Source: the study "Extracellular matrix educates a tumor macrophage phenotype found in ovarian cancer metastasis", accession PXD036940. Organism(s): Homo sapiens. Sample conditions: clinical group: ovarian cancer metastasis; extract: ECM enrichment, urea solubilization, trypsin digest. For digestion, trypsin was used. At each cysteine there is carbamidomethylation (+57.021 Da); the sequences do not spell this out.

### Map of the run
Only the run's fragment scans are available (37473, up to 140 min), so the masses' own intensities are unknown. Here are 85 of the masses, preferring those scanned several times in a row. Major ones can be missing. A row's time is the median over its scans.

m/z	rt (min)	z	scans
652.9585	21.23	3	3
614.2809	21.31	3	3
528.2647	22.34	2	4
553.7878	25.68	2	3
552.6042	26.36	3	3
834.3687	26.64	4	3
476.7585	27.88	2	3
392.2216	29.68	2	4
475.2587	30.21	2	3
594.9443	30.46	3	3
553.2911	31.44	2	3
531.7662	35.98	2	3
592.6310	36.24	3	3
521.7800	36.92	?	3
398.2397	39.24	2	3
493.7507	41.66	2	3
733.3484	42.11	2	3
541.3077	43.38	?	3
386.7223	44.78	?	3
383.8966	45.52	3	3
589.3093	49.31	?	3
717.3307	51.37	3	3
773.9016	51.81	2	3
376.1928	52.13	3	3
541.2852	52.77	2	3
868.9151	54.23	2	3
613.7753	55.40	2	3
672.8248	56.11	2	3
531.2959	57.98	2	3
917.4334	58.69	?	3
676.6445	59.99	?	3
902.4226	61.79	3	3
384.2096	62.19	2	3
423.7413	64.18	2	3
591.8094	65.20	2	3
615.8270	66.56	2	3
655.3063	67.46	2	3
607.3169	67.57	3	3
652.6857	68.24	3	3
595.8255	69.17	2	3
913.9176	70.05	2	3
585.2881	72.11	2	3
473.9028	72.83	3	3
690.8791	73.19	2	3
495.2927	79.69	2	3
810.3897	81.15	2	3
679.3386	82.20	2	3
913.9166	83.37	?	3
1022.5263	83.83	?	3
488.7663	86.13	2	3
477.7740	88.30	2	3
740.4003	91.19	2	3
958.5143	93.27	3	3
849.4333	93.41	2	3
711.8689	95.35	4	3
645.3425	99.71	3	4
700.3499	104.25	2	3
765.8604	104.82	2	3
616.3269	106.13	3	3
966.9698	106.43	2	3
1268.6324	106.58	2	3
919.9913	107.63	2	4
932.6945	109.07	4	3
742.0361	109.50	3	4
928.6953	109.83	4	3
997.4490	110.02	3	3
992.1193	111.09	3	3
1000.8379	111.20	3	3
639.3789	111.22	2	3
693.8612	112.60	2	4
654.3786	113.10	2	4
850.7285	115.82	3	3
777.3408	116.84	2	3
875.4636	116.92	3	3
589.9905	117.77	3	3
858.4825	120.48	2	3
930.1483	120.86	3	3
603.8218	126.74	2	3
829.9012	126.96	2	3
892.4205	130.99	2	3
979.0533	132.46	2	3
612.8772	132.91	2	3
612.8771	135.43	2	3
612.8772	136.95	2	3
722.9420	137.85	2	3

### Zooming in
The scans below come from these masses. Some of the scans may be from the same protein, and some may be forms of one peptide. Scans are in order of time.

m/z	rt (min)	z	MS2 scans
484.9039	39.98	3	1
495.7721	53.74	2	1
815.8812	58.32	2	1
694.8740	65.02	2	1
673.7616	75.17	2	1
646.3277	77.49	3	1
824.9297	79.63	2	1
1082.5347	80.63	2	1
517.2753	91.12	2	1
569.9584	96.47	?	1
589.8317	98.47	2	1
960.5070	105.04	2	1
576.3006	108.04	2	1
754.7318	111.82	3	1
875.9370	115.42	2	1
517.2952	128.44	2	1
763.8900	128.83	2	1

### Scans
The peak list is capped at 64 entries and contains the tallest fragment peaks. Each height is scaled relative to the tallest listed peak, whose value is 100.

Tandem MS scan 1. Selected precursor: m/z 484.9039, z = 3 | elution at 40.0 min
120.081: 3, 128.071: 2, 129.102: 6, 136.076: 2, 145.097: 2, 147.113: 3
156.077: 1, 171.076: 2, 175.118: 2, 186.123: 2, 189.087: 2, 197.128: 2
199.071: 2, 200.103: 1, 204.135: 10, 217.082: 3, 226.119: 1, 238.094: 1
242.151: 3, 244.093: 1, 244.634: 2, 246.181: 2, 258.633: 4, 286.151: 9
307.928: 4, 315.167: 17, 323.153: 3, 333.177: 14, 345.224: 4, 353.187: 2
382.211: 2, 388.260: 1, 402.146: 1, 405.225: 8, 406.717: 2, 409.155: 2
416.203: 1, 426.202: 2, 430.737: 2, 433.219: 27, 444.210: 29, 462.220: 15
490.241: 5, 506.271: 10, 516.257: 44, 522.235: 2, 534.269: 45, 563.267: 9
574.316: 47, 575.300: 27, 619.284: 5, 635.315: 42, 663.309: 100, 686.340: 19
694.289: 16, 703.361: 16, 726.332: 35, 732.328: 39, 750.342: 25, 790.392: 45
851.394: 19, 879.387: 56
Matches:
1) REFTESQLQ(deam)EGK [more likely than not]
2) REFTESQ(deam)LQEGK [less likely]
Fragment ions, taking the likeliest candidate:
m/z 120.081: imm F
m/z 129.102: y(1)-H2O
m/z 147.113: y(1)
m/z 186.123: y(2)-H2O
m/z 189.087: int. ES-CO
m/z 199.071: int. ES-H2O
m/z 204.135: y(2)
m/z 217.082: int. ES
m/z 242.151: int. QL
m/z 258.633: b(4)-H2O++
m/z 286.151: b(2)
m/z 315.167: y(3)-H2O
m/z 323.153: b(5)-H2O++
m/z 333.177: y(3)
m/z 405.225: a(3)
m/z 433.219: b(3)
m/z 444.210: y(4)-H2O
m/z 462.220: y(4)
m/z 506.271: a(4)
m/z 516.257: b(4)-H2O
m/z 534.269: b(4)
m/z 575.300: y(5)
m/z 635.315: a(5)
m/z 663.309: b(5)
m/z 686.340: y(6)-NH3
m/z 703.361: y(6)
m/z 732.328: b(6)-H2O
m/z 750.342: b(6)
m/z 790.392: y(7)

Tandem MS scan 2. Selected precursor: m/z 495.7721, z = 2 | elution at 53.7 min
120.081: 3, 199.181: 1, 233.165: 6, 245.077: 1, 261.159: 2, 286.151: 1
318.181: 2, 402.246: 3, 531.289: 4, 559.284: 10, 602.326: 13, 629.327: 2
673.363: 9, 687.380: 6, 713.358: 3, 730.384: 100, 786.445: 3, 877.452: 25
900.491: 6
Matches:
1) LFGAAEVQR [almost certain]
Fragment ions:
m/z 120.081: imm F
m/z 233.165: a(2)
m/z 261.159: b(2)
m/z 286.151: y(2)-NH3
m/z 318.181: b(3)
m/z 402.246: y(3)
m/z 531.289: y(4)
m/z 602.326: y(5)
m/z 673.363: y(6)
m/z 713.358: y(7)-NH3
m/z 730.384: y(7)
m/z 877.452: y(8)
Apparently also in the isolation window: IIDELNVKPEGTR, 3+, precursor 495.28. Ions: y(5) 559.284, y(6) 687.380, y(7) 786.445, y(8) 900.491

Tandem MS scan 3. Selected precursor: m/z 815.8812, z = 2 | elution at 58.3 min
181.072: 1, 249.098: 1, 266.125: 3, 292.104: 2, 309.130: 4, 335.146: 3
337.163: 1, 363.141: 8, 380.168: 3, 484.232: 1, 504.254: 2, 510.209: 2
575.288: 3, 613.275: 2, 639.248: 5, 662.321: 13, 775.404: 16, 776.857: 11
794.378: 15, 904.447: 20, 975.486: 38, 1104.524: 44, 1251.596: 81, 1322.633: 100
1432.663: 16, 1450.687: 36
Matches:
1) (carb)-HQAFEAELSANQSR [highly likely]
Fragment ions:
m/z 181.072: b(1)
m/z 292.104: b(2)-NH3
m/z 309.130: b(2)
m/z 363.141: b(3)-NH3
m/z 380.168: b(3)
m/z 504.254: y(4)
m/z 510.209: b(4)-NH3
m/z 575.288: y(5)
m/z 639.248: b(5)-NH3
m/z 662.321: y(6)
m/z 775.404: y(7)
m/z 904.447: y(8)
m/z 975.486: y(9)
m/z 1104.524: y(10)
m/z 1251.596: y(11)
m/z 1322.633: y(12)
m/z 1450.687: y(13)

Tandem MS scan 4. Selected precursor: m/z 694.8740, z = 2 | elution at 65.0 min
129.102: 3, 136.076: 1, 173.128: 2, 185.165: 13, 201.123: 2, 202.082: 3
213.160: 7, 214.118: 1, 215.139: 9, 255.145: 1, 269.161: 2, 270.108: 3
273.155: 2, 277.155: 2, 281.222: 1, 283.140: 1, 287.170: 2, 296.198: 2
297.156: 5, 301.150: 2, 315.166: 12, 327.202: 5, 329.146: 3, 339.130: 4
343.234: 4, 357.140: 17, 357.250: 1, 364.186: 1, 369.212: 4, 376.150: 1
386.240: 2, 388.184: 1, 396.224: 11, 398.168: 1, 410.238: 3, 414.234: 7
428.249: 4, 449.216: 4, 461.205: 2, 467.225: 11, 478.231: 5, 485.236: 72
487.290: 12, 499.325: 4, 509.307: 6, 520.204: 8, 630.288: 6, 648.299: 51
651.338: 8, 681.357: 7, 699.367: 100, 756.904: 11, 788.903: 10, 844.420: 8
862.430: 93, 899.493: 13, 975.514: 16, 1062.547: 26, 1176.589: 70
Matches:
1) LVNSLYPDGSKPV [almost certain]
Fragment ions:
m/z 136.076: imm Y
m/z 173.128: int. SL-CO
m/z 185.165: a(2)
m/z 201.123: int. SL
m/z 202.082: int. NS
m/z 213.160: b(2)
m/z 214.118: int. VN
m/z 215.139: y(2)
m/z 255.145: int. GSK-H2O
m/z 270.108: int. PDG
m/z 273.155: int. GSK
m/z 277.155: int. LY
m/z 283.140: int. VNS-H2O
m/z 297.156: int. NSL-H2O
m/z 301.150: int. VNS
m/z 315.166: int. NSL
m/z 327.202: b(3)
m/z 343.234: y(3)
m/z 357.140: int. PDGS
m/z 364.186: int. SLY
m/z 376.150: int. YPD
m/z 386.240: a(4)
m/z 388.184: int. DGSK
m/z 396.224: b(4)-H2O
m/z 414.234: b(4)
m/z 478.231: int. NSLY
m/z 485.236: int. PDGSK
m/z 487.290: y(5)
m/z 509.307: b(5)-H2O
m/z 681.357: y(7)-H2O
m/z 699.367: y(7)
m/z 844.420: y(8)-H2O
m/z 862.430: y(8)
m/z 975.514: y(9)
m/z 1062.547: y(10)
m/z 1176.589: y(11)

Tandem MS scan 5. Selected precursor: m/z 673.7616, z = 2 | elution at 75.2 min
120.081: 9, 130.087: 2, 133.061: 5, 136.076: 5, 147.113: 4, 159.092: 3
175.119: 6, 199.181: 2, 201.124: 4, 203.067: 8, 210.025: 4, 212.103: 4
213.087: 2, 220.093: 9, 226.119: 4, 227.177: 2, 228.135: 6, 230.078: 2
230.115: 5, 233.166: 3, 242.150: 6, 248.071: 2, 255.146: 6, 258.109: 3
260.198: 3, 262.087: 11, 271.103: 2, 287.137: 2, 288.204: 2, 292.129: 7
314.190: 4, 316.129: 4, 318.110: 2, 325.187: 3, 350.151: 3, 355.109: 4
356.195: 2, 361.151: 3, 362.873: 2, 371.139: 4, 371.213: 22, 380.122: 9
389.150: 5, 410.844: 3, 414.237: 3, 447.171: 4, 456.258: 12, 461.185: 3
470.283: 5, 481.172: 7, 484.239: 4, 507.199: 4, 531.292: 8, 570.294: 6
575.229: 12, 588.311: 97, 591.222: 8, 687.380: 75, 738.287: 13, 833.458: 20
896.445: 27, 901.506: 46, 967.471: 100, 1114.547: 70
Matches:
1) AGMEWYQTCSN [highly likely]
Fragment ions:
m/z 133.061: y(1)
m/z 136.076: imm Y
m/z 159.092: imm W
m/z 203.067: y(2)-NH3
m/z 220.093: y(2)
m/z 371.139: b(4)-H2O
m/z 380.122: y(3)
m/z 389.150: b(4)
m/z 481.172: y(4)
m/z 575.229: b(5)
m/z 591.222: y(5)-H2O
m/z 738.287: b(6)

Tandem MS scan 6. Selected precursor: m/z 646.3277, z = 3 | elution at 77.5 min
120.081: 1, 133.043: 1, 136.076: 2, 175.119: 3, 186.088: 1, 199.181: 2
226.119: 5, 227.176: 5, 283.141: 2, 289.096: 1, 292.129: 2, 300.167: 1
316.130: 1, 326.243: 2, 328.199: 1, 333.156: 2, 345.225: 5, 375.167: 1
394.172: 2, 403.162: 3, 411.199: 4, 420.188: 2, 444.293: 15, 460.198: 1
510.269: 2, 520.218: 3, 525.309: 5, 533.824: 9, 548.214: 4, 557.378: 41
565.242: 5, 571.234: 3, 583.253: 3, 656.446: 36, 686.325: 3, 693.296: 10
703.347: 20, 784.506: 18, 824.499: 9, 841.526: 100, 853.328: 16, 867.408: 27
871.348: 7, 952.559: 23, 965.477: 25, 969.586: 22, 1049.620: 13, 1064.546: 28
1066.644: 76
Matches:
1) QGFSYQCPQGQVIVAVR [almost certain]
Fragment ions:
m/z 120.081: imm F
m/z 133.043: imm C(cam)
m/z 136.076: imm Y
m/z 175.119: y(1)
m/z 186.088: b(2)
m/z 226.119: int. PQ
m/z 283.141: int. PQG
m/z 289.096: int. QC
m/z 292.129: int. YQ
m/z 316.130: b(3)-NH3
m/z 328.199: y(3)-NH3
m/z 333.156: b(3)
m/z 345.225: y(3)
m/z 403.162: b(4)-NH3
m/z 411.199: int. PQGQ
m/z 420.188: b(4)
m/z 444.293: y(4)
m/z 510.269: int. PQGQV
m/z 525.309: y(10)-NH3++
m/z 533.824: y(10)++
m/z 557.378: y(5)
m/z 565.242: b(5)-H2O
m/z 583.253: b(5)
m/z 656.446: y(6)
m/z 693.296: b(6)-H2O
m/z 784.506: y(7)
m/z 824.499: y(8)-NH3
m/z 841.526: y(8)
m/z 853.328: b(7)-H2O
m/z 871.348: b(7)
m/z 952.559: y(9)-NH3
m/z 969.586: y(9)
m/z 1049.620: y(10)-NH3
m/z 1066.644: y(10)

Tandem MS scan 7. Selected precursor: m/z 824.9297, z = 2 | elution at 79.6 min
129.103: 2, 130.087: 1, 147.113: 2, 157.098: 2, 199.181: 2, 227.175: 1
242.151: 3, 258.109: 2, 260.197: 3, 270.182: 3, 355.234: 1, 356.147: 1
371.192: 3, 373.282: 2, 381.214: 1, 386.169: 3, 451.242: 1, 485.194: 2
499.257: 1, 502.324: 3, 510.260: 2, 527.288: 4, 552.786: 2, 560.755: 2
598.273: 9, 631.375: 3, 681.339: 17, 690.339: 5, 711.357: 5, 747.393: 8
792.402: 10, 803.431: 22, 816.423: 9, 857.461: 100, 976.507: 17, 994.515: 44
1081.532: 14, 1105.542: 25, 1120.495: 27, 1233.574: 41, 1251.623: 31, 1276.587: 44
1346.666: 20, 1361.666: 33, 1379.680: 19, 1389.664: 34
Matches:
1) (carb)-LIQEQHPEEELIK [highly likely]
Fragment ions:
m/z 129.103: a(1)
m/z 130.087: y(1)-NH3
m/z 147.113: y(1)
m/z 157.098: b(1)
m/z 199.181: int. LI-CO
m/z 227.175: int. LI
m/z 242.151: int. IQ
m/z 258.109: int. QE
m/z 260.197: y(2)
m/z 270.182: b(2)
m/z 356.147: int. PEE
m/z 371.192: int. IQE
m/z 373.282: y(3)
m/z 381.214: b(3)-NH3
m/z 386.169: int. QEQ
m/z 502.324: y(4)
m/z 510.260: b(4)-NH3
m/z 527.288: b(4)
m/z 552.786: y(9)-H2O++
m/z 598.273: int. PEEEL
m/z 631.375: y(5)
m/z 681.339: y(11)-H2O++
m/z 690.339: y(11)++
m/z 711.357: int. PEEELI
m/z 792.402: b(6)
m/z 816.423: precursor-NH3++
m/z 857.461: y(7)
m/z 976.507: y(8)-H2O
m/z 994.515: y(8)
m/z 1105.542: y(9)-NH3
m/z 1251.623: y(10)
m/z 1276.587: b(10)
m/z 1361.666: y(11)-H2O
m/z 1379.680: y(11)
m/z 1389.664: b(11)

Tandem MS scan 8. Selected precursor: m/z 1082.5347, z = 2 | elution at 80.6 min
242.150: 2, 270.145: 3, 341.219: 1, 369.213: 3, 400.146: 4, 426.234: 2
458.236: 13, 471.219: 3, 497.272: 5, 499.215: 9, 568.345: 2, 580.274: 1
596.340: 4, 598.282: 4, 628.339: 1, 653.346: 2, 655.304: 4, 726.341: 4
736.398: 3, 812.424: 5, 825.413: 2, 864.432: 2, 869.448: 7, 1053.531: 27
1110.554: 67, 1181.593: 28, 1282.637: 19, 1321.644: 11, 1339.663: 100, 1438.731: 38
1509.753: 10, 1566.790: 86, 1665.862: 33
Matches:
1) GQPDTVQDALRFTM(ox)DVIGGK [about even]
Fragment ions:
m/z 471.219: a(5)
m/z 499.215: b(5)
m/z 580.274: b(6)-H2O
m/z 598.282: b(6)
m/z 653.346: y(12)-H2O++
m/z 726.341: b(7)
m/z 1181.593: b(11)
m/z 1438.731: y(13)
m/z 1566.790: y(14)
m/z 1665.862: y(15)

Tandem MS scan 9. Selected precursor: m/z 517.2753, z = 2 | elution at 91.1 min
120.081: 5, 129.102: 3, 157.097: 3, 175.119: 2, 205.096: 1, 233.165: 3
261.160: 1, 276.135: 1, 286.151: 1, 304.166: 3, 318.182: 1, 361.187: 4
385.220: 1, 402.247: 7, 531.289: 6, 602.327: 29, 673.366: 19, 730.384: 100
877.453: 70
Relative to scan 2, this peptide measures about 43.01 Da heavier. Shared peaks include that scan's y(3), y(4), y(5), y(6), y(7) and y(8). Moved by the same mass: scan 2's b(2) to 304.166, b(3) to 361.187.
Matches:
1) (carb)-LFGAAEVQR [highly likely]
Fragment ions:
m/z 120.081: imm F
m/z 129.102: a(1)
m/z 157.097: b(1)
m/z 175.119: y(1)
m/z 205.096: int. FG
m/z 276.135: int. FGA
m/z 304.166: b(2)
m/z 361.187: b(3)
m/z 385.220: y(3)-NH3
m/z 402.247: y(3)
m/z 531.289: y(4)
m/z 602.327: y(5)
m/z 673.366: y(6)
m/z 730.384: y(7)
m/z 877.453: y(8)

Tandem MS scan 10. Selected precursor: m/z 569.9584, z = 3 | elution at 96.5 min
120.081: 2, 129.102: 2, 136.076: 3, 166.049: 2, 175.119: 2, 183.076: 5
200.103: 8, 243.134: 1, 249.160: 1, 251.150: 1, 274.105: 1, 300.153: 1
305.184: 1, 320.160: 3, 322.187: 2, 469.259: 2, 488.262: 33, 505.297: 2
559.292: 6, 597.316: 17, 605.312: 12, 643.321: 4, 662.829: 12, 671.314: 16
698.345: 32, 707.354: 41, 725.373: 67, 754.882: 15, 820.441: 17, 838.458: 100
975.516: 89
Matches:
1) AQLADSFHLQQFFR [almost certain]
Fragment ions:
m/z 120.081: imm F
m/z 175.119: y(1)
m/z 183.076: b(2)-NH3
m/z 200.103: b(2)
m/z 251.150: int. HL
m/z 274.105: int. ADS
m/z 300.153: int. LAD
m/z 322.187: y(2)
m/z 469.259: y(3)
m/z 488.262: y(7)++
m/z 597.316: y(4)
m/z 605.312: y(9)++
m/z 662.829: y(10)++
m/z 698.345: y(11)++
m/z 725.373: y(5)
m/z 754.882: y(12)++
m/z 838.458: y(6)
m/z 975.516: y(7)

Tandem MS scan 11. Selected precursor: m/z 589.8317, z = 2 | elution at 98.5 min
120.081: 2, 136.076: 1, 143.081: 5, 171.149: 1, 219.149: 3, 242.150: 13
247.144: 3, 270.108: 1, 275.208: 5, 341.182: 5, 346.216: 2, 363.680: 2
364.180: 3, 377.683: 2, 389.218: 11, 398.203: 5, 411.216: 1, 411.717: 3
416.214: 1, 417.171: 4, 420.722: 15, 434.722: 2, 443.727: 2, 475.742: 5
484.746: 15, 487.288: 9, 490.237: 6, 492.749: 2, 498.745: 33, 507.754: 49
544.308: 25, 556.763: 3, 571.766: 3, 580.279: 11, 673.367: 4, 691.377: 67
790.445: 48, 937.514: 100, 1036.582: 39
Matches:
1) (carb)-VVFVFGPDKK [highly likely]
Fragment ions:
m/z 120.081: imm F
m/z 143.081: b(1)
m/z 219.149: int. VF-CO
m/z 242.150: b(2)
m/z 247.144: int. VF
m/z 270.108: int. GPD
m/z 275.208: y(2)
m/z 341.182: int. PDK
m/z 389.218: b(3)
m/z 398.203: int. GPDK
m/z 487.288: y(4)
m/z 544.308: y(5)
m/z 673.367: y(6)-H2O
m/z 691.377: y(6)
m/z 790.445: y(7)
m/z 937.514: y(8)
m/z 1036.582: y(9)

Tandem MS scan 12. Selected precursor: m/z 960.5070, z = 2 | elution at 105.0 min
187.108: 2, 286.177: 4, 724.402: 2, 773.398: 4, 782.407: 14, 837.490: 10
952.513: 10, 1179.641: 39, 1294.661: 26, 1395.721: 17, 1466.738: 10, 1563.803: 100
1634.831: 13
Matches:
1) SVVAPATDGGLN(deam)LTSTFLR [almost certain]
Fragment ions:
m/z 187.108: b(2)
m/z 286.177: b(3)
m/z 724.402: y(6)
m/z 773.398: y(15)-H2O++
m/z 782.407: y(15)++
m/z 837.490: y(7)
m/z 952.513: y(8)
m/z 1179.641: y(11)
m/z 1294.661: y(12)
m/z 1395.721: y(13)
m/z 1466.738: y(14)
m/z 1563.803: y(15)
m/z 1634.831: y(16)

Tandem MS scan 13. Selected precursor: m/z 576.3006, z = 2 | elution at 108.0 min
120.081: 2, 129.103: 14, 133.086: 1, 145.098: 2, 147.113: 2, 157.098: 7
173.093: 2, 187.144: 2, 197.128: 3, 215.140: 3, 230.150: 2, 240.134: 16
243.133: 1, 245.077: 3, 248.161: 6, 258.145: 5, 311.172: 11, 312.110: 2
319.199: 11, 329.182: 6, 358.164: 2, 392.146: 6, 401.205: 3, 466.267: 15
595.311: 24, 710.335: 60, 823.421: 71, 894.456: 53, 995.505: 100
Matches:
1) (carb)-ITALDEFATK [more likely than not]
Fragment ions:
m/z 120.081: imm F
m/z 129.103: a(1)
m/z 145.098: int. TA-CO
m/z 147.113: y(1)
m/z 157.098: b(1)
m/z 173.093: int. TA
m/z 230.150: a(2)
m/z 240.134: b(2)-H2O
m/z 245.077: int. DE
m/z 248.161: y(2)
m/z 258.145: b(2)
m/z 311.172: b(3)-H2O
m/z 319.199: y(3)
m/z 329.182: b(3)
m/z 358.164: int. LDE
m/z 392.146: int. DEF
m/z 401.205: int. TALD
m/z 466.267: y(4)
m/z 595.311: y(5)
m/z 710.335: y(6)
m/z 823.421: y(7)
m/z 894.456: y(8)
m/z 995.505: y(9)

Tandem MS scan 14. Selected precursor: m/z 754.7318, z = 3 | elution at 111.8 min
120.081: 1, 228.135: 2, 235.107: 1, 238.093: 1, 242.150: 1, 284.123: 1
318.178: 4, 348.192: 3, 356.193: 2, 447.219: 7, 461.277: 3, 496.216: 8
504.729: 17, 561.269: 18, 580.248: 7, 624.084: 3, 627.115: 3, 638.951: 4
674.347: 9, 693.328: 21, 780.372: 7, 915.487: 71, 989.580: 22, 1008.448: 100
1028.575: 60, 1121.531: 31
Matches:
1) (carb)-GHLDNISNNLLIGAINIENGK [highly likely]
Fragment ions:
m/z 228.135: int. NI
m/z 238.093: b(2)
m/z 242.150: int. IGA
m/z 318.178: y(3)
m/z 356.193: int. GAIN
m/z 447.219: y(4)
m/z 496.216: b(9)-NH3++
m/z 504.729: b(9)++
m/z 561.269: b(10)++
m/z 580.248: b(5)
m/z 674.347: y(6)
m/z 693.328: b(6)
m/z 780.372: b(7)
m/z 915.487: y(9)
m/z 1008.448: b(9)
m/z 1028.575: y(10)
m/z 1121.531: b(10)

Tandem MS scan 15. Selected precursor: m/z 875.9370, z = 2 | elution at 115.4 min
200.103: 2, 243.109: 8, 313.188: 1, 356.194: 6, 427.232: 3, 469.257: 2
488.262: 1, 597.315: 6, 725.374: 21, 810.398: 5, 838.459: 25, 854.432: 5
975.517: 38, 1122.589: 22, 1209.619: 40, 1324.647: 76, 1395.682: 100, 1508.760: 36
Compared with scan 10, the neutral mass is about 43.01 Da heavier. The peaks in common include scan 10's y(3), y(4), y(5), y(6), y(7) and y(7)++. Moved by the same mass: scan 10's b(2) to 243.109.
Matches:
1) (carb)-AQLADSFHLQQFFR [more likely than not]
Fragment ions:
m/z 243.109: b(2)
m/z 313.188: int. QLA
m/z 356.194: b(3)
m/z 427.232: b(4)
m/z 469.257: y(3)
m/z 488.262: y(7)++
m/z 597.315: y(4)
m/z 725.374: y(5)
m/z 810.398: y(13)-NH3++
m/z 838.459: y(6)
m/z 975.517: y(7)
m/z 1122.589: y(8)
m/z 1209.619: y(9)
m/z 1324.647: y(10)
m/z 1395.682: y(11)
m/z 1508.760: y(12)

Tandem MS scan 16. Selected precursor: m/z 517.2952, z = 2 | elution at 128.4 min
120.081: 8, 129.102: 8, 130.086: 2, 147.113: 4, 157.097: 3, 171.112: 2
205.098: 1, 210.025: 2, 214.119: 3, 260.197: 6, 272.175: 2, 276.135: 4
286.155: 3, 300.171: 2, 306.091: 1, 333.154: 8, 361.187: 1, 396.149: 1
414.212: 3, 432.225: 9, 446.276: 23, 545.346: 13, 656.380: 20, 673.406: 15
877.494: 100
Matches:
1) (carb)-LGFQVWLK [highly likely]
Fragment ions:
m/z 120.081: imm F
m/z 129.102: a(1)
m/z 130.086: y(1)-NH3
m/z 147.113: y(1)
m/z 157.097: b(1)
m/z 205.098: int. GF
m/z 214.119: b(2)
m/z 260.197: y(2)
m/z 272.175: int. WL-CO
m/z 276.135: int. FQ
m/z 286.155: int. VW
m/z 300.171: int. WL
m/z 333.154: int. GFQ
m/z 361.187: b(3)
m/z 414.212: int. QVW
m/z 432.225: int. GFQV
m/z 446.276: y(3)
m/z 545.346: y(4)
m/z 656.380: y(5)-NH3
m/z 673.406: y(5)
m/z 877.494: y(7)

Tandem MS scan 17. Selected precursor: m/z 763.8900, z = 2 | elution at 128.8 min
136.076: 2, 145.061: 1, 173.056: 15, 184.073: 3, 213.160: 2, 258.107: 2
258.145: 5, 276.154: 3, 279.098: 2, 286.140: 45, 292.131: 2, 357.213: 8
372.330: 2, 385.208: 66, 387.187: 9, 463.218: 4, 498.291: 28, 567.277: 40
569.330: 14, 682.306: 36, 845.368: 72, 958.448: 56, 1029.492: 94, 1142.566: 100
Matches:
1) (carb)-ELVLALYDYQEK [highly likely]
Fragment ions:
m/z 136.076: imm Y
m/z 145.061: a(1)
m/z 173.056: b(1)
m/z 213.160: int. LV
m/z 258.107: int. QE
m/z 258.145: a(2)
m/z 276.154: y(2)
m/z 279.098: int. YD
m/z 286.140: b(2)
m/z 292.131: int. YQ
m/z 357.213: a(3)
m/z 385.208: b(3)
m/z 387.187: y(3)-NH3
m/z 463.218: int. ALYD
m/z 498.291: b(4)
m/z 567.277: y(4)
m/z 569.330: b(5)
m/z 682.306: y(5)
m/z 845.368: y(6)
m/z 958.448: y(7)
m/z 1029.492: y(8)
m/z 1142.566: y(9)

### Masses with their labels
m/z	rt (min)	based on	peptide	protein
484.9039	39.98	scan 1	REFTESQLQ(deam)EGK (site uncertain)	TAGLN
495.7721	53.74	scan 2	LFGAAEVQR	SPTAN1
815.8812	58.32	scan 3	(carb)-HQAFEAELSANQSR	SPTAN1
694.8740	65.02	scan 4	LVNSLYPDGSKPV	TAGLN
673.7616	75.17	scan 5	AGMEWYQTCSN	DPT
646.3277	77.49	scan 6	QGFSYQCPQGQVIVAVR	DPT
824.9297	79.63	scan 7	(carb)-LIQEQHPEEELIK	SPTAN1
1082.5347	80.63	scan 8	GQPDTVQDALRFTM(ox)DVIGGK (uncertain)	-
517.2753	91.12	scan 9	(carb)-LFGAAEVQR	SPTAN1
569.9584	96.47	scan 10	AQLADSFHLQQFFR	SPTAN1
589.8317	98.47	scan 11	(carb)-VVFVFGPDKK	PRDX6
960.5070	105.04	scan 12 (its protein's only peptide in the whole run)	SVVAPATDGGLN(deam)LTSTFLR	PTGDS (rests on one peptide)
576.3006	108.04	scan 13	(carb)-ITALDEFATK (uncertain)	SPTAN1, if the peptide is right
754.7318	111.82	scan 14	(carb)-GHLDNISNNLLIGAINIENGK	ACO2
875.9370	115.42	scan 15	(carb)-AQLADSFHLQQFFR (uncertain)	SPTAN1, if the peptide is right
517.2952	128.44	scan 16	(carb)-LGFQVWLK	TAGLN
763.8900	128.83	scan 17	(carb)-ELVLALYDYQEK	SPTAN1

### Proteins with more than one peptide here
- Scans 1, 4 and 16: 3 peptides of Transgelin (TAGLN, Q01995). These scans cover residues 50-57, 65-77 and 161-172 of its 201 residues.
- Scans 2, 3, 7, 9, 10 and 17: 5 peptides of Spectrin alpha chain, non-erythrocytic 1 (SPTAN1, Q13813). These scans cover residues 215-227, 251-259, 567-580, 614-627 and 970-981 of its 2472 residues. Scans 13 and 15 may belong here too.
- Scans 5 and 6: 2 peptides of Dermatopontin (DPT, Q07507). These scans cover residues 44-60 and 98-108 of its 201 residues.